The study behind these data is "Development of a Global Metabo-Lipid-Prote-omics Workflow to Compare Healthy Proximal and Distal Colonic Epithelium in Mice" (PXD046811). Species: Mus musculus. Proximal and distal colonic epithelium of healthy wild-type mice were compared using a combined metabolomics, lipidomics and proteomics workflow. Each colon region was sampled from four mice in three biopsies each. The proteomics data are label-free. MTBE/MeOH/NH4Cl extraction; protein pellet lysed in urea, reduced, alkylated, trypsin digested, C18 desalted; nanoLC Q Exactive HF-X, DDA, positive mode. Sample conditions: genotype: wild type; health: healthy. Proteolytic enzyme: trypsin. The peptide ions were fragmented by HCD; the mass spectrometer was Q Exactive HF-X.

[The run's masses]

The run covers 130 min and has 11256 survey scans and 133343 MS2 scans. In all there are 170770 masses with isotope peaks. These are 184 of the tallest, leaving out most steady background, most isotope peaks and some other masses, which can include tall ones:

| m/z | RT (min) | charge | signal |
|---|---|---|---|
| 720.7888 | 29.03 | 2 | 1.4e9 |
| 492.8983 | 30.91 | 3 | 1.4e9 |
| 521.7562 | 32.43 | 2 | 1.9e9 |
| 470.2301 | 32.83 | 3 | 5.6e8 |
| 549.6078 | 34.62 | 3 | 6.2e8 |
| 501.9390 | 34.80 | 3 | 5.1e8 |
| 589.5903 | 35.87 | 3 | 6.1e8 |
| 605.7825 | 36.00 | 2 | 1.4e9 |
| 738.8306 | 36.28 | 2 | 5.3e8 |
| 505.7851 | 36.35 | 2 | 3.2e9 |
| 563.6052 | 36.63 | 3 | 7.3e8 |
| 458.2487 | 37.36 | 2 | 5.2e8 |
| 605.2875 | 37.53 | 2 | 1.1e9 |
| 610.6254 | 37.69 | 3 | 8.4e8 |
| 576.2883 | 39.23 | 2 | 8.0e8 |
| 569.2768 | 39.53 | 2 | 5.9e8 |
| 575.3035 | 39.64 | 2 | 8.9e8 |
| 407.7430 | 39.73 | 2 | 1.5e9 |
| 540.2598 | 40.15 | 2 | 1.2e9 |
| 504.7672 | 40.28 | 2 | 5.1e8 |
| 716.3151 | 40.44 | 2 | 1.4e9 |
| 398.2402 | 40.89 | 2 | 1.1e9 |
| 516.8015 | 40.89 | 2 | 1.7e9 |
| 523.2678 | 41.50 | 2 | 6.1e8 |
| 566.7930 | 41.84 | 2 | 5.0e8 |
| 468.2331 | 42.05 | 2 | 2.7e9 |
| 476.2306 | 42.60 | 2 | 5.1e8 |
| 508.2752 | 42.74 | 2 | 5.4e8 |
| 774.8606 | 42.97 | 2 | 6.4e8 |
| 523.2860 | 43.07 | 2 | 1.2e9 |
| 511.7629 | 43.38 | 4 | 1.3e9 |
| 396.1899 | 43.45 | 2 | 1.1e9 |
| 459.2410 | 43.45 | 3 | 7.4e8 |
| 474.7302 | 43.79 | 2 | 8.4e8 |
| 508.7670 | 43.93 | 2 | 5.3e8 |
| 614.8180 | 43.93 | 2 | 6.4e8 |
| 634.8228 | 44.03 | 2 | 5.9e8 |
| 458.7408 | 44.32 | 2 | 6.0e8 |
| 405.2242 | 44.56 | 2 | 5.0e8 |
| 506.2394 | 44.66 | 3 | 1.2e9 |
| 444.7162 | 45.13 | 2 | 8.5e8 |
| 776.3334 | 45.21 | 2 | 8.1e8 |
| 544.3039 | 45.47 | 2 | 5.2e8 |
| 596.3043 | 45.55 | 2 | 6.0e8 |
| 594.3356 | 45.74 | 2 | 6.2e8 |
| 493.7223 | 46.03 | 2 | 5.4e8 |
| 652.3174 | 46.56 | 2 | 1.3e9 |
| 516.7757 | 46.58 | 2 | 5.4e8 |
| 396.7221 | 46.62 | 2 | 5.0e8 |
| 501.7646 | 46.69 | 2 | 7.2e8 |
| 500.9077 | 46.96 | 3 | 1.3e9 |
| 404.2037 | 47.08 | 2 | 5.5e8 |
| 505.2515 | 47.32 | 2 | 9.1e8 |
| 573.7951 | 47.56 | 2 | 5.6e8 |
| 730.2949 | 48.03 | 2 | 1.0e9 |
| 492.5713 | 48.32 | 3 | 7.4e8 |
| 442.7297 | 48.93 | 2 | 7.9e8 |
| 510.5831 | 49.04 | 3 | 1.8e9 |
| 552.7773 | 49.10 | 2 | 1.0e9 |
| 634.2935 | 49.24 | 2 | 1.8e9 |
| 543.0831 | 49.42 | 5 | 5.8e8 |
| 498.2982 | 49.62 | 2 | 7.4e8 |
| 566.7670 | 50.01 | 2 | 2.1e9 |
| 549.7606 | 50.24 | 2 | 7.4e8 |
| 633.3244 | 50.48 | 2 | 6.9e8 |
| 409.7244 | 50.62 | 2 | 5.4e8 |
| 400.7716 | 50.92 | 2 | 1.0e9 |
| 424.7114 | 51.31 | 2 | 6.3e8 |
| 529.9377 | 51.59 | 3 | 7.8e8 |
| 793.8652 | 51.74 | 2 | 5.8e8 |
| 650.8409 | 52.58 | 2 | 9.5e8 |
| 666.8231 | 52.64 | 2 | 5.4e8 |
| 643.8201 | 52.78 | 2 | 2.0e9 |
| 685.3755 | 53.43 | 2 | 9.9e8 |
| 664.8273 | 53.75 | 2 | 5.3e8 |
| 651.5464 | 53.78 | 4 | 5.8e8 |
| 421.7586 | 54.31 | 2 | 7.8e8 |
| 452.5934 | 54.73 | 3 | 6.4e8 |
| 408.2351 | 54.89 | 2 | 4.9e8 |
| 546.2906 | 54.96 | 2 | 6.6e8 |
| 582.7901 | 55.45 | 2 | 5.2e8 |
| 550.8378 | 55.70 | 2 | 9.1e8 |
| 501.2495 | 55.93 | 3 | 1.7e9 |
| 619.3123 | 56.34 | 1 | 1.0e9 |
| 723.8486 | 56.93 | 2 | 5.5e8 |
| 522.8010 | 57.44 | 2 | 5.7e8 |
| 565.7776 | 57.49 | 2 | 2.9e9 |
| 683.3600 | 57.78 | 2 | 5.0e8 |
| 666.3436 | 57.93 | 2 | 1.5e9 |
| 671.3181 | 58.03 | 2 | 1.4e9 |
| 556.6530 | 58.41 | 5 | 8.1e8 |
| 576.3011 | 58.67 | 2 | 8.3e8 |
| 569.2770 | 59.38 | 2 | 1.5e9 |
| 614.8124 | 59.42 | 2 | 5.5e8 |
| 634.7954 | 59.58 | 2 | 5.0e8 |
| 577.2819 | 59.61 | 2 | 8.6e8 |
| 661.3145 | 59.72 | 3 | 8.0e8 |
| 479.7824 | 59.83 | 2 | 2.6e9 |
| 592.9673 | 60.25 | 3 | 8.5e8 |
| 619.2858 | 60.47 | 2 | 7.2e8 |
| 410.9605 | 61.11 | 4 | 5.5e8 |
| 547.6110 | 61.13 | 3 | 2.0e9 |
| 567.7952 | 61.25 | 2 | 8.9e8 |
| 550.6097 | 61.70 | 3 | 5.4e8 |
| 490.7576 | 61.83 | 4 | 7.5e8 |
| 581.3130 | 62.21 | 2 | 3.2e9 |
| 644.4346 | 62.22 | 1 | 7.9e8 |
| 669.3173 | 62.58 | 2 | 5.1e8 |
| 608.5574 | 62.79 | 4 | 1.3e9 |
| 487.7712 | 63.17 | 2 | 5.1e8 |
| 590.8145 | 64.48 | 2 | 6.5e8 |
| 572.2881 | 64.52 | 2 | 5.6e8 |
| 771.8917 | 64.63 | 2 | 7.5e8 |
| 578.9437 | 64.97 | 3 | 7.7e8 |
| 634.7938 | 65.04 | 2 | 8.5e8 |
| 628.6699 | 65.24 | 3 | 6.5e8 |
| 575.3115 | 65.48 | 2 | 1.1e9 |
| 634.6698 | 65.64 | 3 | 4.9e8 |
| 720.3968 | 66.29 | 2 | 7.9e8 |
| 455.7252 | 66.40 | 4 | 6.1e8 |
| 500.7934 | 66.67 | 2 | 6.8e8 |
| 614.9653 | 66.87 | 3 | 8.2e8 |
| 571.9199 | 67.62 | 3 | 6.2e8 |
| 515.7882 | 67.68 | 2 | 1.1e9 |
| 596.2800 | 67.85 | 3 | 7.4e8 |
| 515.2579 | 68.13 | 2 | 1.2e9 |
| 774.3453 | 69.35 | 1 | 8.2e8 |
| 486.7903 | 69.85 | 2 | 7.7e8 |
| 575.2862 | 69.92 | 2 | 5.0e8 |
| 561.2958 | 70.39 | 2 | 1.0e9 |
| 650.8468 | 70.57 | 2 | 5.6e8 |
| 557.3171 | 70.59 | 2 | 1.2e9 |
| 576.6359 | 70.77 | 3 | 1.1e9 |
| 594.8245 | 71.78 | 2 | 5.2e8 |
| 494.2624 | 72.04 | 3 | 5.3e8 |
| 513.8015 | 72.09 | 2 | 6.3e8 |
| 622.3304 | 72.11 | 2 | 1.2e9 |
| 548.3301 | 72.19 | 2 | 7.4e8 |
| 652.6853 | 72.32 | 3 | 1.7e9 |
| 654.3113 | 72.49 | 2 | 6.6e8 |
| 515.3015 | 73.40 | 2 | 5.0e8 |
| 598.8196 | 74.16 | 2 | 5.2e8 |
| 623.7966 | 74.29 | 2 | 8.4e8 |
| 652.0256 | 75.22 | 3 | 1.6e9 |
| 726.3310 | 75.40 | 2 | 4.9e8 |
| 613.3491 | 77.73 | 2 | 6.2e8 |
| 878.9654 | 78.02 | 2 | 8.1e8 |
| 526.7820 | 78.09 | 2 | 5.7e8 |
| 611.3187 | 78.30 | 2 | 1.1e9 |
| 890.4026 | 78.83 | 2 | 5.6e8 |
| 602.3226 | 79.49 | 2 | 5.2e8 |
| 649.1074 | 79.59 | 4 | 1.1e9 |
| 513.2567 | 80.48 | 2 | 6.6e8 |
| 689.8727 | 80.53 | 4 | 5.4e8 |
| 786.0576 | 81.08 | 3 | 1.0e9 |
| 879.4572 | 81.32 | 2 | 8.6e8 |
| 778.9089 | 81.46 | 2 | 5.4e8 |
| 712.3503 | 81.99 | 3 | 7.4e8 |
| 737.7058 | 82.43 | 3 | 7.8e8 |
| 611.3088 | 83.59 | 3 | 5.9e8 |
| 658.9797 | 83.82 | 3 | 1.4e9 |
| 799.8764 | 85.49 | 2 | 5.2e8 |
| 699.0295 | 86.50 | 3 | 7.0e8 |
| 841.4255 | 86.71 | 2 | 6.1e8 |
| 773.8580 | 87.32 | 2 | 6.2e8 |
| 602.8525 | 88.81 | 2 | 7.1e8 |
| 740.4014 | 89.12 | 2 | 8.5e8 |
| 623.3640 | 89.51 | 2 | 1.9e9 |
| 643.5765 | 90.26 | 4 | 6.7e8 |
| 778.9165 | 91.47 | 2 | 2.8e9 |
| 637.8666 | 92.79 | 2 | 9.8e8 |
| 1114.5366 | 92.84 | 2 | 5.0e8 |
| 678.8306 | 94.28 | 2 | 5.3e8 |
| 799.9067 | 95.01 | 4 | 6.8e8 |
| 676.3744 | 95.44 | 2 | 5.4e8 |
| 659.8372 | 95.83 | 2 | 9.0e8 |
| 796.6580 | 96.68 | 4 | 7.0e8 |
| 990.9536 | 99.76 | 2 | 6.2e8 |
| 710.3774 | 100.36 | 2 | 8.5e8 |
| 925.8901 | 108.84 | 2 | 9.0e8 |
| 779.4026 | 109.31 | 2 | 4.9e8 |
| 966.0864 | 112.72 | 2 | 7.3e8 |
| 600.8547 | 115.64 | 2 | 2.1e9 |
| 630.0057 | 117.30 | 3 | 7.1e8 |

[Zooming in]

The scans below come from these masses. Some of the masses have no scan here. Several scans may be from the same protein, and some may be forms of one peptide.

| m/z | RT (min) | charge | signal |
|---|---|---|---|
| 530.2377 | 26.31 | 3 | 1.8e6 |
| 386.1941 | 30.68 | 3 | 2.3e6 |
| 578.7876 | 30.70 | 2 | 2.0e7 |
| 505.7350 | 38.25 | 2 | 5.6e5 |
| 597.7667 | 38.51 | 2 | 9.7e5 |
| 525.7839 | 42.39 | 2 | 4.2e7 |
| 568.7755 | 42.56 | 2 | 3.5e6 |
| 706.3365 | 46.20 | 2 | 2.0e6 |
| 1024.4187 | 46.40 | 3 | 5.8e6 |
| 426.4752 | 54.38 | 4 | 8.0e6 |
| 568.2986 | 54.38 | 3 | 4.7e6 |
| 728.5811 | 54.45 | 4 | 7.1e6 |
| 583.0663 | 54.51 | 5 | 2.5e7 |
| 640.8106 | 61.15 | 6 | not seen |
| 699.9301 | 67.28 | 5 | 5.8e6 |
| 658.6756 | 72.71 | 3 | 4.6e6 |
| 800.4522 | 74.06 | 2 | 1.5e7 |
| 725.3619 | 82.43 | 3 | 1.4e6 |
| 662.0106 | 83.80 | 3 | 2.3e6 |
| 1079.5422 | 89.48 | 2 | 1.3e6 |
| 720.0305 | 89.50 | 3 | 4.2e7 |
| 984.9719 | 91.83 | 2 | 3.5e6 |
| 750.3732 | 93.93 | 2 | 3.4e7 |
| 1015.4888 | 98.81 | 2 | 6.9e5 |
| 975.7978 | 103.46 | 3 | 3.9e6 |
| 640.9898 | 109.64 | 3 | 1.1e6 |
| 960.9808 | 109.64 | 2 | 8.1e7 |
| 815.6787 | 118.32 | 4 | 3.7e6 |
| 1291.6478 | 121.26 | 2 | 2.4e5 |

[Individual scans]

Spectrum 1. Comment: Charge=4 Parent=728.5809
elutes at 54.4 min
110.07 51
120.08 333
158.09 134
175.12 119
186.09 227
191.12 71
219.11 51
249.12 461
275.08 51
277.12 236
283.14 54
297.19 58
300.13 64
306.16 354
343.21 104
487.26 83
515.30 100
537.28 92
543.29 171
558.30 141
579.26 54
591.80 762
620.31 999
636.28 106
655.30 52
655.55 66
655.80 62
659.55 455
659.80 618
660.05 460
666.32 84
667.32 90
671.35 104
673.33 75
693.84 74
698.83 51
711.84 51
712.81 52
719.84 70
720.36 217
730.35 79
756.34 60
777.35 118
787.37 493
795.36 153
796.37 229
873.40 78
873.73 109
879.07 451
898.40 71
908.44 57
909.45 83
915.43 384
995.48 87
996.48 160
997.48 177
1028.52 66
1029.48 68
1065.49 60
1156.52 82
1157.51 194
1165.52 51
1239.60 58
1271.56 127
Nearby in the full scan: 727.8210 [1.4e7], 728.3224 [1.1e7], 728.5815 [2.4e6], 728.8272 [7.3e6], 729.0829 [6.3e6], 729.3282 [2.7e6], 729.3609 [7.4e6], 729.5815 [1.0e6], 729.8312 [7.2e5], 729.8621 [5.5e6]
Peak annotations: 175.12 y1 | 306.16 y2 | 712.81 y11^2 | 756.34 y12^2 | 1029.48 y17^2 | 879.07 y23^3 | 659.55 y23^4 | 277.12 b2 | 158.09 y1-NH3 | 249.12 a2 | 283.14 PGQ internal | 110.07 H immonium | 120.08 F immonium | 659.80 y23^4 M+1 | 660.05 y23^4 M+2
Sequence: FEPGQSHAGVVQYSHNQMQEHVDMR
Posterior probability: 90%
Protein: Collagen alpha-1(VI) chain (Col6a1, Q04857)
Likely also present: NANC[+57.0215]SIEESFQR (2+), giving 186.09 b2 | 300.13 b3 | 537.28 y4 | 666.32 y5 | 795.36 y6 | 908.44 y7 | 995.48 y8

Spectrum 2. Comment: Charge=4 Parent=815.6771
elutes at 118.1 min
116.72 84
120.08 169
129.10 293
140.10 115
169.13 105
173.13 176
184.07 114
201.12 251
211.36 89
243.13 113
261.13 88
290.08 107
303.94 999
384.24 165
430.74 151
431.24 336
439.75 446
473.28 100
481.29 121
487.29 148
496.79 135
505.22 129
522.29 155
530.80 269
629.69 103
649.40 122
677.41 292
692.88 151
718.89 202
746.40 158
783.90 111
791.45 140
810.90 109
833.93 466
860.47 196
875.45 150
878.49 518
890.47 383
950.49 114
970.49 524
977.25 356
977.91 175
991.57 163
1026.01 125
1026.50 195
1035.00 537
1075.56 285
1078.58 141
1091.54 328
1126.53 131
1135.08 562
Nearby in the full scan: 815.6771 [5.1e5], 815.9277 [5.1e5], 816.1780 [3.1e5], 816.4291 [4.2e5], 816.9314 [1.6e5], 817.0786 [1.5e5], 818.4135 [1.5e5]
Peak annotations: 505.22 y4 | 746.40 y6 | 875.45 y7 | 1075.56 y9 | 718.89 y12^2 | 833.93 y14^2 | 890.47 y15^2 | 970.49 y16^2 | 1035.00 y17^2 | 1091.54 y18^2 | 1135.08 y19^2 | 384.24 b3 | 481.29 b4 | 677.41 b6 | 791.45 b7 | 878.49 b8 | 439.75 b8^2 | 991.57 b9 | 1078.58 b10 | 129.10 y1-H2O | 1026.01 y17-H2O^2 | 1026.50 y17-NH3^2 | 1126.53 y19-NH3^2 | 860.47 b8-H2O | 430.74 b8-H2O^2 | 487.29 b9-H2O^2 | 530.80 b10-H2O^2 | 173.13 SL-CO internal | 201.12 SL internal | 243.13 LE internal | 290.08 EC[+57.0215] internal | 120.08 F immonium
Sequence: LRNPPVNSLSLEC[+57.0215]LTEFTISLEKLENDK
Posterior probability: 99%
Protein: Enoyl-CoA delta isomerase 1, mitochondrial (Eci1, P42125)

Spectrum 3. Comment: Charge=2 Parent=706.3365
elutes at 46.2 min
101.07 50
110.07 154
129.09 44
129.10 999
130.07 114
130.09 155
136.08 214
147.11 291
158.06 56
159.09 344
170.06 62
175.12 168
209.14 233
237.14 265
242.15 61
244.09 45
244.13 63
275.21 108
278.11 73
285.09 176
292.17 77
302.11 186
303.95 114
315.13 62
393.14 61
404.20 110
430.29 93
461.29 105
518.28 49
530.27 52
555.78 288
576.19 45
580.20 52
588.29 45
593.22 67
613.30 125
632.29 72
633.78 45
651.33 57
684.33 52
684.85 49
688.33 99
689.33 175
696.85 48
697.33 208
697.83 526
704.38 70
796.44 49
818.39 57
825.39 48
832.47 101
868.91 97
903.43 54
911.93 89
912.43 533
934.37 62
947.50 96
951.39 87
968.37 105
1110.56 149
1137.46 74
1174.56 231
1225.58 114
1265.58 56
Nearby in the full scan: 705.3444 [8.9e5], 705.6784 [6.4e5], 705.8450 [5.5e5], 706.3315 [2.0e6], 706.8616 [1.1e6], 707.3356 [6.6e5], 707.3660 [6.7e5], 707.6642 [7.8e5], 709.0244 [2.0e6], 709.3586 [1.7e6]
Peak annotations: 147.11 y1 | 275.21 y2 | 461.29 y3 | 704.38 y5 | 832.47 y6 | 947.50 y7 | 1110.56 y8 | 555.78 y8^2 | 1225.58 y9 | 613.30 y9^2 | 302.11 b2 | 580.20 b4 | 951.39 b7 | 1137.46 b8 | 1265.58 b9 | 129.10 y1-H2O | 130.09 y1-NH3 | 934.37 b7-NH3 | 697.33 precursor-H2O^2 | 697.83 precursor-NH3^2 | 136.08 Y immonium | 159.09 W immonium
Sequence: WDYDKNEWKK
Posterior probability: 99%
Protein: Cytochrome c oxidase subunit 4 isoform 1, mitochondrial (Cox4i1, P19783)

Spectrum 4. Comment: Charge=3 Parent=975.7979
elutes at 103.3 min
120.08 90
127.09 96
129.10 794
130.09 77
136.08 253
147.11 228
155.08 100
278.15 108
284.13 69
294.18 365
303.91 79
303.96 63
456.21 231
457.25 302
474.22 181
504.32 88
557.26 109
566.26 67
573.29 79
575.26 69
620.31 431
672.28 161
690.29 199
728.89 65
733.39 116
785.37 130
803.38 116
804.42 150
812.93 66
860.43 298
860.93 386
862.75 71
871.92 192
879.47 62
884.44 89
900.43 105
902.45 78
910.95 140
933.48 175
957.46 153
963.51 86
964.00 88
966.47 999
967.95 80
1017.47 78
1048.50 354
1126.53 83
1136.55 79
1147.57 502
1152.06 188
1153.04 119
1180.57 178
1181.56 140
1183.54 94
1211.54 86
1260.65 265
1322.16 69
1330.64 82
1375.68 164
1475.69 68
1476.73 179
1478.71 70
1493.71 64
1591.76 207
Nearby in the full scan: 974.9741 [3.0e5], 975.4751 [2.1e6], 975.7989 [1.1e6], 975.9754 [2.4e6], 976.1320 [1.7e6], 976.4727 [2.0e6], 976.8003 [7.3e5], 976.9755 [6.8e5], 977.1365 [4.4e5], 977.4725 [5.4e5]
Peak annotations: 147.11 y1 | 278.15 y2 | 504.32 y4 | 871.92 y15^2 | 900.43 y16^2 | 1152.06 y21^2 | 1180.57 y22^2 | 155.08 b2 | 284.13 b3 | 566.26 b6 | 1126.53 b12 | 1183.54 b13 | 1211.54 b24^2 | 129.10 y1-H2O | 130.09 y1-NH3 | 127.09 a2
Sequence: GPEGPQGPP[+15.9949]GHVGPP[+15.9949]GPDEC[+57.0215]EILDIIMK
Posterior probability: 35%
Protein: Collagen alpha-1(VI) chain (Col6a1, Q04857), if the peptide is right

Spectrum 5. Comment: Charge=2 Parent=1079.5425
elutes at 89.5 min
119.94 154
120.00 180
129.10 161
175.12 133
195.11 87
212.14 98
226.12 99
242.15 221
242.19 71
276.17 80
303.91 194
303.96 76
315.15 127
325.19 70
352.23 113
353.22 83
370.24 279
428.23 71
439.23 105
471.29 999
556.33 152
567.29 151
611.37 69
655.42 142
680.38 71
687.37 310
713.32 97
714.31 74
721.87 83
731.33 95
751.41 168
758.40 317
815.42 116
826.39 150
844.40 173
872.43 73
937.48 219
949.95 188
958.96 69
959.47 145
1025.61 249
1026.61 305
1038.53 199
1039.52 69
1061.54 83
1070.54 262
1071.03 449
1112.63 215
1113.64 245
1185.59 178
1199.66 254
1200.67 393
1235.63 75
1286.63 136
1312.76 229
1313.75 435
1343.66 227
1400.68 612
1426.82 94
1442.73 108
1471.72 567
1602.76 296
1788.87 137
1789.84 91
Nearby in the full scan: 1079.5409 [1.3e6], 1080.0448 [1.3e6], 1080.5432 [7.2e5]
Peak annotations: 175.12 y1 | 276.17 y2 | 439.23 y3 | 567.29 y4 | 680.38 y5 | 751.41 y6 | 937.48 y8 | 1038.53 y9 | 1185.59 y10 | 1286.63 y11 | 1343.66 y12 | 1400.68 y13 | 1471.72 y14 | 1602.76 y15 | 958.96 y17^2 | 242.19 b2 | 370.24 b3 | 556.33 b4 | 687.37 b5 | 758.40 b6 | 815.42 b7 | 949.95 y17-H2O^2 | 352.23 b3-H2O | 353.22 b3-NH3 | 1070.54 precursor-H2O^2 | 1071.03 precursor-NH3^2 | 242.15 LQ internal | 315.15 QW internal | 428.23 LQW internal
Sequence: KLQWMAGGTFTGEALQYTR
Posterior probability: 99%
Protein: Collagen alpha-1(VI) chain (Col6a1, Q04857)

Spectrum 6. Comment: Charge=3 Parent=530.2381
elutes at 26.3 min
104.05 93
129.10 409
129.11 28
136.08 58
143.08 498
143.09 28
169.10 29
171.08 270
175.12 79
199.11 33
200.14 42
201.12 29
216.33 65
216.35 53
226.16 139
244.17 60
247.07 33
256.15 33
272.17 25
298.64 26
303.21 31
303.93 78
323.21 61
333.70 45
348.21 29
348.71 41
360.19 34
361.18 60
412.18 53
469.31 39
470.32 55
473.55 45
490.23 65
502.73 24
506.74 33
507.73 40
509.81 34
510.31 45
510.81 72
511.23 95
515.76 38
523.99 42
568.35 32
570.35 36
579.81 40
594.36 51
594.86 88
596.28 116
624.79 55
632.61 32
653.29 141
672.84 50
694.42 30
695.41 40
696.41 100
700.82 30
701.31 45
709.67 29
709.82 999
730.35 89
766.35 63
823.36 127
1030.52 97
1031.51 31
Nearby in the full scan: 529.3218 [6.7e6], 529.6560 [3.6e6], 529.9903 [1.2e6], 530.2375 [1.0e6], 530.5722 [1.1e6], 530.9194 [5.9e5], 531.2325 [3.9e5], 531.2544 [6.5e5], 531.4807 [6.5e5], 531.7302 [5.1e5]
Peak annotations: 175.12 y1 | 361.18 y3 | 490.23 y4 | 653.29 y5 | 823.36 y7 | 412.18 y7^2 | 624.79 y11^2 | 709.82 y13^2 | 473.55 y13^3 | 511.23 y14^3 | 171.08 b2 | 766.35 b8 | 700.82 y13-H2O^2 | 701.31 y13-NH3^2 | 143.08 a2 | 596.28 P[+15.9949]GPRGD internal | 129.11 R immonium | 136.08 Y immonium
Sequence: GP[+15.9949]P[+15.9949]GPRGDP[+15.9949]GYEGER
Posterior probability: 75%
Protein: Collagen alpha-1(VI) chain (Col6a1, Q04857), if the peptide is right

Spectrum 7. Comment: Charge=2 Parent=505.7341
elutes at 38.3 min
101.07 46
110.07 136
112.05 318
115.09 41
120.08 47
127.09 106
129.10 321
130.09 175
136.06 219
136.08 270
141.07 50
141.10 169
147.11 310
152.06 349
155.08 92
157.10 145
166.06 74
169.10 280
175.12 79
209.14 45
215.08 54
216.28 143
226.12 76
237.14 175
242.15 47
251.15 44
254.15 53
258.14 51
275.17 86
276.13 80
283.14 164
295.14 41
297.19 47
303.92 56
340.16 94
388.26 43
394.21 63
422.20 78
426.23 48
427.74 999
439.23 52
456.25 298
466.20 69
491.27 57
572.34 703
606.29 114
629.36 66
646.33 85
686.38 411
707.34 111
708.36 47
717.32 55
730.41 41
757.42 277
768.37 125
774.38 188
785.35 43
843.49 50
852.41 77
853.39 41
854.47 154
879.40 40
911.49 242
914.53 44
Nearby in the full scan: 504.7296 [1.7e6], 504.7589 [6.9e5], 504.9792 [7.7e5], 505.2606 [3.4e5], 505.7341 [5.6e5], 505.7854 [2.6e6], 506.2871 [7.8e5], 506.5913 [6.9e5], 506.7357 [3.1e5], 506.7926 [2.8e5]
Peak annotations: 147.11 y1 | 491.27 y4 | 606.29 y5 | 707.34 y6 | 141.07 b2 | 129.10 y1-H2O | 130.09 y1-NH3 | 295.14 y5-NH3^2 | 276.13 a3 | 136.08 Y immonium
Sequence: GT[-18.0106]YTDC[+57.0215]AIK
Posterior probability: 35%
Protein: Collagen alpha-1(VI) chain (Col6a1, Q04857), if the peptide is right

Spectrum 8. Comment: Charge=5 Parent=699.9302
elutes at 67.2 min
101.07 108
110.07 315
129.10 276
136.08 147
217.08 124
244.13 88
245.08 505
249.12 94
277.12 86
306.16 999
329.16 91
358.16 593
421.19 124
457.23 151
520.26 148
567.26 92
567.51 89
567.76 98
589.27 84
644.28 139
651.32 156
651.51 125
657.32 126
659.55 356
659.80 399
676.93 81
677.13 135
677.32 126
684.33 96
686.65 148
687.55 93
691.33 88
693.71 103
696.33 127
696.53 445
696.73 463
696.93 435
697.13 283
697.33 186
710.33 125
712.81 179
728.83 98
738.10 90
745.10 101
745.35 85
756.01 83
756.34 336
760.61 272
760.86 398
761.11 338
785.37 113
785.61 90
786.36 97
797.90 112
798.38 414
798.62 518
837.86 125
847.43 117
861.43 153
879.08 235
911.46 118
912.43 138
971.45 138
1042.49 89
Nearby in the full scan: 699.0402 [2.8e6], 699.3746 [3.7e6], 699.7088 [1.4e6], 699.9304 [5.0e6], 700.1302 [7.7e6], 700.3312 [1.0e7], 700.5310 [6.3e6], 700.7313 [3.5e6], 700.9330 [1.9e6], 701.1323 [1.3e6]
Relative to scan 1, the neutral mass is about 584.32 Da heavier. Recurring here: scan 1's y2, y11^2, y12^2 and y23^3. Shifted by that mass: scan 1's b2 to 861.43 (b7 here).
Peak annotations: 306.16 y2 | 421.19 y3 | 520.26 y4 | 657.32 y5 | 329.16 y5^2 | 786.36 y6 | 644.28 y10^2 | 712.81 y11^2 | 756.34 y12^2 | 837.86 y13^2 | 686.65 y17^3 | 710.33 y18^3 | 756.01 y19^3 | 879.08 y23^3 | 245.08 b2 | 358.16 b3 | 457.23 b4 | 861.43 b7 | 684.33 b12^2 | 797.90 b15^2 | 847.43 b16^2 | 911.46 b17^2 | 691.33 b19^3 | 217.08 a2 | 696.33 precursor-H2O^5 | 696.53 precursor-NH3^5 | 249.12 FE-CO internal | 277.12 FE internal | 101.07 Q immonium | 110.07 H immonium | 136.08 Y immonium | 696.73 precursor-NH3^5 M+1 | 696.93 precursor-NH3^5 M+2 | 697.13 precursor-NH3^5 M+3
Sequence: DELVKFEPGQSHAGVVQYSHNQMQEHVDMR
Posterior probability: 99%
Protein: Collagen alpha-1(VI) chain (Col6a1, Q04857)

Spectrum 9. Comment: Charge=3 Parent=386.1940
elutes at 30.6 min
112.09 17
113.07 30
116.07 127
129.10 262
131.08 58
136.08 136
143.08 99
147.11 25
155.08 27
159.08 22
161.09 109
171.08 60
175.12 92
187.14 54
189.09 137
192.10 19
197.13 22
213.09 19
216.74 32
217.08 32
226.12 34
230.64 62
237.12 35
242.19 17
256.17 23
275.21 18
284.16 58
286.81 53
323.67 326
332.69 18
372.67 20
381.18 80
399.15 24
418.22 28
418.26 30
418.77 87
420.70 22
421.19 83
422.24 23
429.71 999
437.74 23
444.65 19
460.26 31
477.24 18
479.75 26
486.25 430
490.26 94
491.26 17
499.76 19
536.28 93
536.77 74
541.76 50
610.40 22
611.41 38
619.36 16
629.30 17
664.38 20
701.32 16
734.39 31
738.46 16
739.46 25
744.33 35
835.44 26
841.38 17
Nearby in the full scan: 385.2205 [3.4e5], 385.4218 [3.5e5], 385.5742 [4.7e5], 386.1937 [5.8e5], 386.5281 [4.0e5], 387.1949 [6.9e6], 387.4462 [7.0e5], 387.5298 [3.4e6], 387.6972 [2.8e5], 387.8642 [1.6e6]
Peak annotations: 147.11 y1 | 275.21 y2 | 619.36 y5 | 734.39 y6 | 835.44 y7 | 418.22 y7^2 | 499.76 y8^2 | 159.08 b2 | 129.10 y1-H2O | 541.76 y9-NH3^2 | 131.08 a2 | 136.08 Y immonium
Sequence: GTYTDC[+57.0215]AIKK
Posterior probability: 90%
Protein: Collagen alpha-1(VI) chain (Col6a1, Q04857)

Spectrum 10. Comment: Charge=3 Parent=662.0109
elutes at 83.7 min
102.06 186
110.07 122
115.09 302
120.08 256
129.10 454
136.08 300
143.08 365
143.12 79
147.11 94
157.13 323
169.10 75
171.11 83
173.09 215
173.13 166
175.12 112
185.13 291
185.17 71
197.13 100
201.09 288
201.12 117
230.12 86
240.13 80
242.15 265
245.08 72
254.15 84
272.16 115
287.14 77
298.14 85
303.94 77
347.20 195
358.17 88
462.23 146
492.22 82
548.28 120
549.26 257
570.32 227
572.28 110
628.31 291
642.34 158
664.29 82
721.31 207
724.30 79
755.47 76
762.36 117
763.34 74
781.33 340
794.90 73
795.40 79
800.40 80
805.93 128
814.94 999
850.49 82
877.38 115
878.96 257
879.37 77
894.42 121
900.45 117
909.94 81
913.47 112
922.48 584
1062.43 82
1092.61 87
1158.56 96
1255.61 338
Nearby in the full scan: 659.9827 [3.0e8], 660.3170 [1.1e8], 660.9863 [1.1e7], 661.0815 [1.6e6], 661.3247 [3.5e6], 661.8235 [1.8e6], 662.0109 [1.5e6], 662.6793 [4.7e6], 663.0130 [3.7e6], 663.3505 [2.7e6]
Peak annotations: 175.12 y1 | 572.28 y4 | 762.36 y5 | 877.38 y6 | 1158.56 y9 | 1255.61 y10 | 628.31 y10^2 | 800.40 y13^2 | 900.45 y15^2 | 185.13 b2 | 272.16 b3 | 254.15 b3-H2O | 157.13 a2 | 102.06 E immonium | 136.08 Y immonium
Sequence: LASLSEKPPAIDW[+3.9949]AYYR
Posterior probability: 90%
Protein: ATP synthase peripheral stalk subunit d, mitochondrial (Atp5pd, Q9DCX2)

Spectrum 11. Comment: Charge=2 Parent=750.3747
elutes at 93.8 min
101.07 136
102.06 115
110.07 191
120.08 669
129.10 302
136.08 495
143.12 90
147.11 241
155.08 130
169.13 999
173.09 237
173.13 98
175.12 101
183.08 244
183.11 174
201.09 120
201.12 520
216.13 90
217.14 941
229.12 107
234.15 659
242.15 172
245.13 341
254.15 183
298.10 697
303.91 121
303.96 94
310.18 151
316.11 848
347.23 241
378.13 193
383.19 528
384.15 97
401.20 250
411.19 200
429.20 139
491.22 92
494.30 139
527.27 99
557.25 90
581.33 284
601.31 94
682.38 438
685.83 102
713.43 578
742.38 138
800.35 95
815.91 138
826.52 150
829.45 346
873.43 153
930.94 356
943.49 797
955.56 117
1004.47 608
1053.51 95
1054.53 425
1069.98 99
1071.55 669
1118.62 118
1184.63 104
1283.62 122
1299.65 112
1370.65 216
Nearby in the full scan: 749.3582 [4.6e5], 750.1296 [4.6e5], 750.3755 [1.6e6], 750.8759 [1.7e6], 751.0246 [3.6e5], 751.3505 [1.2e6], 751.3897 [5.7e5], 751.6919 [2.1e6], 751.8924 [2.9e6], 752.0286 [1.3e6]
Peak annotations: 147.11 y1 | 234.15 y2 | 347.23 y3 | 494.30 y4 | 581.33 y5 | 682.38 y6 | 829.45 y7 | 943.49 y8 | 1071.55 y9 | 1184.63 y10 | 1299.65 y11 | 201.09 b2 | 316.11 b3 | 429.20 b4 | 557.25 b5 | 129.10 y1-H2O | 216.13 y2-H2O | 1054.53 y9-NH3 | 527.27 y9-H2O^2 | 183.08 b2-H2O | 298.10 b3-H2O | 411.19 b4-H2O | 800.35 b7-H2O | 102.06 a1 | 173.09 a2 | 401.20 a4 | 173.13 IS-CO internal | 183.11 IS-H2O internal | 201.12 IS internal | 229.12 DI internal | 242.15 IQ internal | 101.07 Q immonium | 120.08 F immonium
Sequence: EADIQNFTSFISK
Posterior probability: 99%
Protein: Enoyl-CoA delta isomerase 1, mitochondrial (Eci1, P42125)

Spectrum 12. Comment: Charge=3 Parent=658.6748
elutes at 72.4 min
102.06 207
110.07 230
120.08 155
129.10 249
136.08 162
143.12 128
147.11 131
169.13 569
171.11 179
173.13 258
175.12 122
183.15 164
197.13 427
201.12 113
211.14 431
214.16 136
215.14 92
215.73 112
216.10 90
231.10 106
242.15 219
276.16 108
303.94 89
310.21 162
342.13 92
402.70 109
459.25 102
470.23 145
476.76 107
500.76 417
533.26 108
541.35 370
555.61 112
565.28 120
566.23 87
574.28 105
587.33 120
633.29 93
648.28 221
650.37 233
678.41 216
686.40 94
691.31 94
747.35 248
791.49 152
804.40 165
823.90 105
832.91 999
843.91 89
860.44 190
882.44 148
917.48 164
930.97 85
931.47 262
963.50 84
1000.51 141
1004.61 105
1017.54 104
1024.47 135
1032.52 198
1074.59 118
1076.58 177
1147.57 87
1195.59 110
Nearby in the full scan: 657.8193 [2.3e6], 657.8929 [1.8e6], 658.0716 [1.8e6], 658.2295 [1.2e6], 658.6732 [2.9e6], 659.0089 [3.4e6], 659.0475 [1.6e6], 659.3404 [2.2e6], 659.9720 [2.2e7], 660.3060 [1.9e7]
Peak annotations: 147.11 y1 | 276.16 y2 | 533.26 y4 | 648.28 y5 | 747.35 y6 | 860.44 y7 | 931.47 y8 | 1032.52 y9 | 1195.59 y10 | 832.91 y14^2 | 555.61 y14^3 | 882.44 y15^2 | 930.97 y16^2 | 211.14 b2 | 310.21 b3 | 129.10 y1-H2O | 823.90 y14-H2O^2 | 183.15 a2 | 342.13 PED internal | 470.23 PEDK internal | 633.29 PEDKY internal | 102.06 E immonium | 136.08 Y immonium
Sequence: IPVPEDKYTALVDQEEK
Posterior probability: 99%
Protein: ATP synthase peripheral stalk subunit d, mitochondrial (Atp5pd, Q9DCX2)

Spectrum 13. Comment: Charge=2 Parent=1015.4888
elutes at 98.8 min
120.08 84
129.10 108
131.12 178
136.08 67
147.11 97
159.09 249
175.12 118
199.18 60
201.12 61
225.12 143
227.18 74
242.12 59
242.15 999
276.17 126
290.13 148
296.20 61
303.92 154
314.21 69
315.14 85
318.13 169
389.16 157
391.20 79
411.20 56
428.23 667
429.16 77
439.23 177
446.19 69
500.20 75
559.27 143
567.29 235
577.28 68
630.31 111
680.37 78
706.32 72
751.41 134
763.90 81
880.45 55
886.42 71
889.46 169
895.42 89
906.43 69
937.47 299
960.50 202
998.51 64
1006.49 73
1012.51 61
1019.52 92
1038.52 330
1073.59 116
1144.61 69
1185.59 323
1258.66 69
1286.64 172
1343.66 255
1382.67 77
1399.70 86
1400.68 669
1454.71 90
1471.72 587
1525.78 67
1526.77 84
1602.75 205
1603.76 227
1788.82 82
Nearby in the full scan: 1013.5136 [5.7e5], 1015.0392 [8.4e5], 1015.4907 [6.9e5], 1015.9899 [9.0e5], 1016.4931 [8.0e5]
Against scan 5, this peptide measures about 128.11 Da lighter. Recurring here: scan 5's y8, y9, y10, y11, y12, y13, y14 and y15. Moved by the same mass: that scan's b4 to 428.23 (b3 here), b5 to 559.27 (b4 here), b6 to 630.31 (b5 here).
Peak annotations: 175.12 y1 | 276.17 y2 | 439.23 y3 | 567.29 y4 | 680.37 y5 | 751.41 y6 | 880.45 y7 | 937.47 y8 | 1038.52 y9 | 1185.59 y10 | 1286.64 y11 | 1343.66 y12 | 1400.68 y13 | 1471.72 y14 | 1602.75 y15 | 242.15 b2 | 428.23 b3 | 559.27 b4 | 630.31 b5 | 1382.67 y13-H2O | 1454.71 y14-NH3 | 886.42 y16-NH3^2 | 225.12 b2-NH3 | 411.20 b3-NH3 | 1006.49 precursor-H2O^2 | 290.13 WM-CO internal | 315.14 QW internal | 318.13 WM internal | 389.16 WMA internal | 446.19 QWM internal | 120.08 F immonium | 136.08 Y immonium | 159.09 W immonium | 1603.76 y15 M+1
Sequence: LQWMAGGTFTGEALQYTR
Posterior probability: 90%
Protein: Collagen alpha-1(VI) chain (Col6a1, Q04857)

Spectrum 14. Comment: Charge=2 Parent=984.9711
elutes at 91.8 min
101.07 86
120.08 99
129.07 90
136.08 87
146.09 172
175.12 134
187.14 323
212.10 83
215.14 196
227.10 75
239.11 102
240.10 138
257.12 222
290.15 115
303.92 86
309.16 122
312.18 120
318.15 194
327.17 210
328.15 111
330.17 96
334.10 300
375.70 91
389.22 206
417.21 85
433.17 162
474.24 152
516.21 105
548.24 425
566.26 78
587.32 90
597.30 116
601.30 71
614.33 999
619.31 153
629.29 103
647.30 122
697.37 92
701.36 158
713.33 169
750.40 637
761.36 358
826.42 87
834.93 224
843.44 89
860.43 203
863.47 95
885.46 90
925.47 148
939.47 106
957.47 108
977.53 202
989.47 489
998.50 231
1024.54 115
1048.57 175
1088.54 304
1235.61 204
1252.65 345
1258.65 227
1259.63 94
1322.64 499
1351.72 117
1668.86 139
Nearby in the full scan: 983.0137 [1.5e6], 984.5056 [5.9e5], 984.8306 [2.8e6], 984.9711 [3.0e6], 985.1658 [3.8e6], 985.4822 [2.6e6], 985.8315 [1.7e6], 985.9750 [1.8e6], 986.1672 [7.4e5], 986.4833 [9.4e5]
Peak annotations: 389.22 y3 | 614.33 y5 | 761.36 y6 | 860.43 y7 | 989.47 y8 | 1088.54 y9 | 1235.61 y10 | 1322.64 y11 | 215.14 b2 | 330.17 b3 | 548.24 b4 | 647.30 b5 | 597.30 y5-NH3 | 925.47 y8-CH4SO | 1024.54 y9-CH4SO | 1258.65 y11-CH4SO | 629.29 b5-H2O | 187.14 a2 | 619.31 a5 | 290.15 W[+31.9898]V-CO internal | 318.15 W[+31.9898]V internal | 334.10 DW[+31.9898] internal | 433.17 DW[+31.9898]V internal | 101.07 Q immonium | 120.08 F immonium
Sequence: TIDW[+31.9898]VSFVEVM[+15.9949]PQNQK
Posterior probability: 90%
Protein: ATP synthase peripheral stalk subunit d, mitochondrial (Atp5pd, Q9DCX2)

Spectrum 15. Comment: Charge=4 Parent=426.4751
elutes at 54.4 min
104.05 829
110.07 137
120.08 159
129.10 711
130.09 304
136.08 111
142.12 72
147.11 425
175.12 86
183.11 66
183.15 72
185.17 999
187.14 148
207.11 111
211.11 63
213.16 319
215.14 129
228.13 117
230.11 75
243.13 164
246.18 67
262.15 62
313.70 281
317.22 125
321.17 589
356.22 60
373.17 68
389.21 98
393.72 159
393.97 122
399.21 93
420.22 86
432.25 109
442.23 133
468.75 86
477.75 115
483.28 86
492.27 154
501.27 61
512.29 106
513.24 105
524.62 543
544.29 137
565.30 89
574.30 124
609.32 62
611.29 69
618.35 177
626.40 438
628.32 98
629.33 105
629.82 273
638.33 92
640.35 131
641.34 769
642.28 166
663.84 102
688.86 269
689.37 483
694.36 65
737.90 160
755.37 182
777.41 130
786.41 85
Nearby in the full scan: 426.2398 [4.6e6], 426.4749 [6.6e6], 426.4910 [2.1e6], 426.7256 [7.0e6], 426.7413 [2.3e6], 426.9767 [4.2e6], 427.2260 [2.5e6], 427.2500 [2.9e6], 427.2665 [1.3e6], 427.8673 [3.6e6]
Peak annotations: 147.11 y1 | 246.18 y2 | 317.22 y3 | 432.25 y4 | 618.35 y6 | 737.90 y14^2 | 492.27 y14^3 | 524.62 y15^3 | 393.72 y15^4 | 129.10 y1-H2O | 130.09 y1-NH3 | 777.41 y15-H2O^2 | 373.17 ASVD internal | 513.24 PSGRD internal | 104.05 M immonium | 393.97 y15^4 M+1
Sequence: MPSGRDELKASVDAVK
Posterior probability: 99%
Protein: Collagen alpha-1(VI) chain (Col6a1, Q04857)

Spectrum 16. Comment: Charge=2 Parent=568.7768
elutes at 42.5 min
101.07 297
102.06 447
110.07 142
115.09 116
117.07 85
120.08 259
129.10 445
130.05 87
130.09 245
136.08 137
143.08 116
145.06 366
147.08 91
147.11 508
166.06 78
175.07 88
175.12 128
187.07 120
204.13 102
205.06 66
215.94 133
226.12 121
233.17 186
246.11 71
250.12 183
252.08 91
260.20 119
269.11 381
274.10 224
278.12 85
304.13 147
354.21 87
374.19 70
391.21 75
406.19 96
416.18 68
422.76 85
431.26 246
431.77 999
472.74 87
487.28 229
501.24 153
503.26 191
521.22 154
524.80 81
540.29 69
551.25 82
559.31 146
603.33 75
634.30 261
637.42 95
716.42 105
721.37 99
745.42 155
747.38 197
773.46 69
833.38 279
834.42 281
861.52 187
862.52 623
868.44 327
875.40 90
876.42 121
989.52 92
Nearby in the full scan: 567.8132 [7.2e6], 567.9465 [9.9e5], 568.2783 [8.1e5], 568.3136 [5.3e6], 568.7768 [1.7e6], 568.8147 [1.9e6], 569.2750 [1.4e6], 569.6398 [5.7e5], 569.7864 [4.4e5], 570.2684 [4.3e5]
Peak annotations: 147.11 y1 | 204.13 y2 | 406.19 y4 | 521.22 y5 | 634.30 y6 | 834.42 y8 | 175.07 b2 | 129.10 y1-H2O | 130.09 y1-NH3 | 472.74 y9-H2O^2 | 147.08 a2 | 101.07 Q immonium
Sequence: SSQSLLDSDGK
Posterior probability: 98%
Protein: Anti-acid phosphatase variable light chain 11 (A2MY50)

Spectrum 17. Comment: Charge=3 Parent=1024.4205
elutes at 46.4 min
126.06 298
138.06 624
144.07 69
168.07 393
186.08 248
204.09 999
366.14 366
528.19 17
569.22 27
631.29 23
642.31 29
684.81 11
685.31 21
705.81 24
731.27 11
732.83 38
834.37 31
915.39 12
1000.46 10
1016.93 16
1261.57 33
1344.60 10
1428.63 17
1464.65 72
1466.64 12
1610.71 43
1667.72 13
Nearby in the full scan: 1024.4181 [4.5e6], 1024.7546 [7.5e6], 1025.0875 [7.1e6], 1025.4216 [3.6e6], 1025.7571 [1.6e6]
Peak annotations: 642.31 y5 | 1000.46 y9 | 138.06 oxonium HexNAc fragment | 144.07 oxonium HexNAc fragment | 168.07 oxonium HexNAc-2H2O | 186.08 oxonium HexNAc-H2O | 204.09 oxonium HexNAc | 366.14 oxonium HexHexNAc | 528.19 oxonium Hex2HexNAc | 631.29 Y0^2 | 732.83 Y1^2 | 834.37 Y2^2 | 915.39 Y3^2 | 1261.57 Y0 | 1464.65 Y1 | 1610.71 Y1+Fuc | 1667.72 Y2
Sequence: N[+1809.6661]FTAADWGHSR
Posterior probability: 90%
Protein: Collagen alpha-1(VI) chain (Col6a1, Q04857)

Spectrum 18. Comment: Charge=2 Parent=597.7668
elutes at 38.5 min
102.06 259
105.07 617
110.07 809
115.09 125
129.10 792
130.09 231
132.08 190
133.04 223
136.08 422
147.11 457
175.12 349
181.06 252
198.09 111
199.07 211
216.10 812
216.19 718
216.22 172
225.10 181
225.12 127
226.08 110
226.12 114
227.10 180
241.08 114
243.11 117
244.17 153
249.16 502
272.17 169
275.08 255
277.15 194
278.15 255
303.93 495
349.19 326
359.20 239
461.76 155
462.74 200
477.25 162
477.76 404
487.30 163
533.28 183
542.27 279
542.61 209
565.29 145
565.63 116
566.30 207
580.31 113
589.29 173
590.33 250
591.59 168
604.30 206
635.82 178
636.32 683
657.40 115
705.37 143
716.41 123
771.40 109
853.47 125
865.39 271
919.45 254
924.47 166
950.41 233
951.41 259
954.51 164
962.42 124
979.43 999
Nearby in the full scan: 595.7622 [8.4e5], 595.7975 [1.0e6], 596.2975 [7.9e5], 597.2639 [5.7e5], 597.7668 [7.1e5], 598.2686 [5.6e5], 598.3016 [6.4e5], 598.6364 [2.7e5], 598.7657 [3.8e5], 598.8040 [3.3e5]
Peak annotations: 147.11 y1 | 278.15 y2 | 349.19 y3 | 477.25 y4 | 590.33 y5 | 705.37 y6 | 865.39 y7 | 979.43 y8 | 216.10 b2 | 129.10 y1-H2O | 130.09 y1-NH3 | 962.42 y8-NH3 | 198.09 b2-H2O | 199.07 b2-NH3 | 133.04 C(cam) immonium
Sequence: SQNC[+57.0215]DLQAMK
Posterior probability: 99%
Protein: SH2 domain-containing protein 4A (Sh2d4a, Q9D7V1)

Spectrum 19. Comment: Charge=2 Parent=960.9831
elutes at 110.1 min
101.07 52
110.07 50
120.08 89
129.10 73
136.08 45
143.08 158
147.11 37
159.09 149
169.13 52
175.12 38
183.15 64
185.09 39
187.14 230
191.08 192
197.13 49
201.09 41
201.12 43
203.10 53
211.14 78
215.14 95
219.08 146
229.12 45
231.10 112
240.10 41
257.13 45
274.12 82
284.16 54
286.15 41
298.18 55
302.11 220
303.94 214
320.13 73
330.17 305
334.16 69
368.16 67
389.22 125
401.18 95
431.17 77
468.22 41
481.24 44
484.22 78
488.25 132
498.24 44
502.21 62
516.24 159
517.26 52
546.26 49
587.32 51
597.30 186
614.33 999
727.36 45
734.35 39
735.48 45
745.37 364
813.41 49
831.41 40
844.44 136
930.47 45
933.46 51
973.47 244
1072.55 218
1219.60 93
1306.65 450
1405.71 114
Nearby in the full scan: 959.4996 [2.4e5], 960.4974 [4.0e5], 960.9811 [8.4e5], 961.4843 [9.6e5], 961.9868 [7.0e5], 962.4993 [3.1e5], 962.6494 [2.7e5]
Against scan 14, the neutral mass is about 47.98 Da lighter. Shared peaks include that scan's b2, b3, y3 and y5.
Peak annotations: 147.11 y1 | 389.22 y3 | 614.33 y5 | 745.37 y6 | 844.44 y7 | 973.47 y8 | 1072.55 y9 | 1219.60 y10 | 1306.65 y11 | 1405.71 y12 | 215.14 b2 | 330.17 b3 | 516.24 b4 | 129.10 y1-H2O | 197.13 b2-H2O | 597.30 b5-H2O | 831.41 b7-H2O | 930.47 b8-H2O | 187.14 a2 | 488.25 a4 | 201.12 ID-CO internal | 229.12 ID internal | 286.15 WV internal | 401.18 DWV internal | 101.07 Q immonium | 120.08 F immonium | 159.09 W immonium
Sequence: TIDWVSFVEVMPQNQK
Posterior probability: 99%
Protein: ATP synthase peripheral stalk subunit d, mitochondrial (Atp5pd, Q9DCX2)

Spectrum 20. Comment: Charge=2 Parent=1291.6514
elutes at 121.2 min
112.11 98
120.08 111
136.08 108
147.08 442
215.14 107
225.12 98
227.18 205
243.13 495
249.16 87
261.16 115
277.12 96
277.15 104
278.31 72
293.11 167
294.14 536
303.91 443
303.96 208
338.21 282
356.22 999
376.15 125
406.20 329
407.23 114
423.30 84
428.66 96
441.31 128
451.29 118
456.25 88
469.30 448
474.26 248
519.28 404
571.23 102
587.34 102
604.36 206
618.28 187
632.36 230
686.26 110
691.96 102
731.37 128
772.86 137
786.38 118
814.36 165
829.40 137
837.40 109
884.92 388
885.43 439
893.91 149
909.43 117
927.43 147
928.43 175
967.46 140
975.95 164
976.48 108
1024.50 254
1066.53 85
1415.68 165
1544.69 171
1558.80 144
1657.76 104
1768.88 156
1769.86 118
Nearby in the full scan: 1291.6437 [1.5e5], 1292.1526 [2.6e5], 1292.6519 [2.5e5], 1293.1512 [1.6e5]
Peak annotations: 147.08 y1 | 294.14 y2 | 407.23 y3 | 927.43 y7 | 1024.50 y8 | 975.95 y16^2 | 243.13 b2 | 356.22 b3 | 469.30 b4 | 632.36 b5 | 1558.80 b13 | 967.46 b16^2 | 277.12 y2-NH3 | 909.43 y7-H2O | 225.12 b2-H2O | 338.21 b3-H2O | 451.29 b4-H2O | 215.14 a2 | 441.31 a4 | 227.18 LL internal | 249.16 LY-CO internal | 261.16 LF internal | 277.15 LY internal | 376.15 PDY internal | 406.20 YLE internal | 519.28 YLEL internal | 571.23 PC[+57.0215]GQQ internal | 618.28 PDYLE internal | 686.26 PC[+57.0215]GQQD internal | 120.08 F immonium | 136.08 Y immonium
Sequence: ELLLYPC[+57.0215]GQQDKLPDYLELFQ
Posterior probability: 99%
Protein: SH2 domain-containing protein 4A (Sh2d4a, Q9D7V1)

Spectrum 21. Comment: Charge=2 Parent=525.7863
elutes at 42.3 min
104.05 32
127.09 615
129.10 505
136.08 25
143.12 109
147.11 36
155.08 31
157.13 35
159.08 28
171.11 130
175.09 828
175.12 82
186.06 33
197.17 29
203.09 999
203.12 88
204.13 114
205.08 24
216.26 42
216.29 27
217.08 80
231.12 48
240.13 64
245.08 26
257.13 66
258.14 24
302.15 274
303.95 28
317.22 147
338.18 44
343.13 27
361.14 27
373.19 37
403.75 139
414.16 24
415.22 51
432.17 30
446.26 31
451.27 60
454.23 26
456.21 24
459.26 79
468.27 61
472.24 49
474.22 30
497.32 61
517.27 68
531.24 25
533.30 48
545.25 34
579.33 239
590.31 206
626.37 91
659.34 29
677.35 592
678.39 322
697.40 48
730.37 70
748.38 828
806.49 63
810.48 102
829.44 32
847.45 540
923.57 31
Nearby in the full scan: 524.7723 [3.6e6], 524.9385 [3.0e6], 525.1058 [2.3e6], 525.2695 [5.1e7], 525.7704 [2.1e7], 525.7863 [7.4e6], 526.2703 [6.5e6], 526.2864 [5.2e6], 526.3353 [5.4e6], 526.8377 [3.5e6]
Peak annotations: 175.12 y1 | 338.18 y2 | 451.27 y3 | 579.33 y4 | 678.39 y5 | 806.49 y6 | 403.75 y6^2 | 468.27 y7^2 | 245.08 b2 | 472.24 b4 | 459.26 y7-H2O^2 | 454.23 b4-H2O | 217.08 a2 | 517.27 precursor-NH3^2 | 136.08 Y immonium
Sequence: DEKVQLYR
Posterior probability: 90%
Protein: Cytochrome c oxidase subunit 4 isoform 1, mitochondrial (Cox4i1, P19783)

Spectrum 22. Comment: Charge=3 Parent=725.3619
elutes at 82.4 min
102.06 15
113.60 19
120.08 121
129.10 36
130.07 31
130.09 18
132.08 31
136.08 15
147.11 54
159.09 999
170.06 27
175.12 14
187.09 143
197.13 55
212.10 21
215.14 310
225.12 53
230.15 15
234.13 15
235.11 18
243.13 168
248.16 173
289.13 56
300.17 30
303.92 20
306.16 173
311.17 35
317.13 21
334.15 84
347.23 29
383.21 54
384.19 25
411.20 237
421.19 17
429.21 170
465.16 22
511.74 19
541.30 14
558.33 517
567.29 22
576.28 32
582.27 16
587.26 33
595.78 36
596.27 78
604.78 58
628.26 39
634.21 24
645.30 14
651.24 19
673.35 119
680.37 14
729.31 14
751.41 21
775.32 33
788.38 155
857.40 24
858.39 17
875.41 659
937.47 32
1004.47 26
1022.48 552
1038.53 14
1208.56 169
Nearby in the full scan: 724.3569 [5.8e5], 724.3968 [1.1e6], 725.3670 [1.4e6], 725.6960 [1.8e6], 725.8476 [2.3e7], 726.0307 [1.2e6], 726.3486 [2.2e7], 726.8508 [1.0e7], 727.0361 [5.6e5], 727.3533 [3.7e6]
Compared with scan 5, the neutral mass is about 15.99 Da heavier. Recurring here: scan 5's y1, y4, y5, y6, y8 and y9.
Peak annotations: 175.12 y1 | 567.29 y4 | 680.37 y5 | 751.41 y6 | 937.47 y8 | 1038.53 y9 | 102.06 E immonium | 120.08 F immonium | 136.08 Y immonium | 159.09 W immonium
Sequence: KLQWM[+15.9949]AGGTFTGEALQYTR
Posterior probability: 90%
Protein: Collagen alpha-1(VI) chain (Col6a1, Q04857)
Likely also present: ELWFSDDPNVTK (2+), giving 147.11 y1 | 243.13 b2 | 248.16 y2 | 347.23 y3 | 429.21 b3 | 558.33 y5 | 576.28 b4 | 673.35 y6 | 788.38 y7 | 875.41 y8 | 1022.48 y9 | 1208.56 y10

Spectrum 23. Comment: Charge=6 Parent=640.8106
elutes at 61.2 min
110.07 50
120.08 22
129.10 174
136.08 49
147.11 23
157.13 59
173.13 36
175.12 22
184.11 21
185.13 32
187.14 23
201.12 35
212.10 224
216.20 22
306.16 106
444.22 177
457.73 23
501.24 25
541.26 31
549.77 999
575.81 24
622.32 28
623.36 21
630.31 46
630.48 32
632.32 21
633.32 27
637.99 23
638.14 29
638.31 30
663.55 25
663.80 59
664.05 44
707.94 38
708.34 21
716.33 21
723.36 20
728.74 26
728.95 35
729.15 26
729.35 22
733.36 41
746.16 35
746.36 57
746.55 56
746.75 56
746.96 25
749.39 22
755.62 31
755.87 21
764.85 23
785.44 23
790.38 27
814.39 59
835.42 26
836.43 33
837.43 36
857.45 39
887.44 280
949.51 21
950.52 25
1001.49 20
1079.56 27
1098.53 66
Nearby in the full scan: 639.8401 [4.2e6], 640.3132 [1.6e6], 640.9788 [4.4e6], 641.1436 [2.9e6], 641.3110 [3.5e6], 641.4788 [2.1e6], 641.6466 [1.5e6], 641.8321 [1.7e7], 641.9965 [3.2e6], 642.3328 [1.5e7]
Peak annotations: 175.12 y1 | 306.16 y2 | 201.12 b2 | 785.44 b7 | 173.13 a2 | 110.07 H immonium | 120.08 F immonium | 136.08 Y immonium
Sequence: LSKDELVKFEPGQSHAGVVQYSHNQM[+15.9949]QEHVDMR
Posterior probability: 55%
Protein: Collagen alpha-1(VI) chain (Col6a1, Q04857), if the peptide is right

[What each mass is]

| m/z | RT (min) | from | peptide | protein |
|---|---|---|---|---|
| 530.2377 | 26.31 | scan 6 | GP[+15.9949]P[+15.9949]GPRGDP[+15.9949]GYEGER (uncertain) | Col6a1, if the peptide is right |
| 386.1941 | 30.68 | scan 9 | GTYTDC[+57.0215]AIKK | Col6a1 |
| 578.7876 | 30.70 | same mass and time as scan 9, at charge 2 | GTYTDC[+57.0215]AIKK | Col6a1 |
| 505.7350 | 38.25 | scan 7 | GT[-18.0106]YTDC[+57.0215]AIK (only a guess) | Col6a1, if the peptide is right |
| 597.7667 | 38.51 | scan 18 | SQNC[+57.0215]DLQAMK | Sh2d4a |
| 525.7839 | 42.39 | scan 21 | DEKVQLYR | Cox4i1 |
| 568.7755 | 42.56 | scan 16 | SSQSLLDSDGK | Anti-acid phosphatase variable light chain 11 (A2MY50) |
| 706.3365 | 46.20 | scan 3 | WDYDKNEWKK | Cox4i1 |
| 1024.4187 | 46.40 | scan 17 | N[+1809.6661]FTAADWGHSR | Col6a1 |
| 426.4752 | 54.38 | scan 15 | MPSGRDELKASVDAVK | Col6a1 |
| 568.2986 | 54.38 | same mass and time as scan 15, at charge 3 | MPSGRDELKASVDAVK | Col6a1 |
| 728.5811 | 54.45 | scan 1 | FEPGQSHAGVVQYSHNQMQEHVDMR | Col6a1 |
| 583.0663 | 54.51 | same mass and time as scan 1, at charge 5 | FEPGQSHAGVVQYSHNQMQEHVDMR | Col6a1 |
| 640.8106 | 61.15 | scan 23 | LSKDELVKFEPGQSHAGVVQYSHNQM[+15.9949]QEHVDMR (uncertain) | Col6a1, if the peptide is right |
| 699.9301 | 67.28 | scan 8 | DELVKFEPGQSHAGVVQYSHNQMQEHVDMR | Col6a1 |
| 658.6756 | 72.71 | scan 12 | IPVPEDKYTALVDQEEK | Atp5pd |
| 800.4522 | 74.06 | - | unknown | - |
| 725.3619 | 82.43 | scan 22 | KLQWM[+15.9949]AGGTFTGEALQYTR | Col6a1 |
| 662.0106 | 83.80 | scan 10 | LASLSEKPPAIDW[+3.9949]AYYR | Atp5pd |
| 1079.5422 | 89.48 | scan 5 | KLQWMAGGTFTGEALQYTR | Col6a1 |
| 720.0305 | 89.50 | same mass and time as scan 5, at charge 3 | KLQWMAGGTFTGEALQYTR | Col6a1 |
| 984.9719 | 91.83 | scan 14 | TIDW[+31.9898]VSFVEVM[+15.9949]PQNQK | Atp5pd |
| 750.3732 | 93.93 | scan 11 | EADIQNFTSFISK | Eci1 |
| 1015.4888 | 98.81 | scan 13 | LQWMAGGTFTGEALQYTR | Col6a1 |
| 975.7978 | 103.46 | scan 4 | GPEGPQGPP[+15.9949]GHVGPP[+15.9949]GPDEC[+57.0215]EILDIIMK (only a guess) | Col6a1, if the peptide is right |
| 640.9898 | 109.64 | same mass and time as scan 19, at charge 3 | TIDWVSFVEVMPQNQK | Atp5pd |
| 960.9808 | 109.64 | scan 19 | TIDWVSFVEVMPQNQK | Atp5pd |
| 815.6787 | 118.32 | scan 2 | LRNPPVNSLSLEC[+57.0215]LTEFTISLEKLENDK | Eci1 |
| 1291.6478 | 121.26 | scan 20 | ELLLYPC[+57.0215]GQQDKLPDYLELFQ | Sh2d4a |

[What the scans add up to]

- Scans 1, 5, 8, 9, 13, 15, 17 and 22: 7 peptides of Collagen alpha-1(VI) chain (Col6a1, Q04857). These scans cover residues 105-120, 125-134, 211-221, 647-676 and 692-710 of its 1025 residues. Scans 4, 6, 7 and 23 may belong here too.
- Scans 2 and 11: 2 peptides of Enoyl-CoA delta isomerase 1, mitochondrial (Eci1, P42125). These scans cover residues 49-76 and 258-270 of its 289 residues.
- Scans 3 and 21: 2 peptides of Cytochrome c oxidase subunit 4 isoform 1, mitochondrial (Cox4i1, P19783). These scans cover residues 76-83 and 160-169 of its 169 residues.
- Scans 10, 12, 14 and 19: 3 peptides of ATP synthase peripheral stalk subunit d, mitochondrial (Atp5pd, Q9DCX2). These scans cover residues 10-25, 42-58 and 79-95 of its 161 residues.
- Scans 18 and 20: 2 peptides of SH2 domain-containing protein 4A (Sh2d4a, Q9D7V1). These scans cover residues 128-137 and 401-421 of its 421 residues.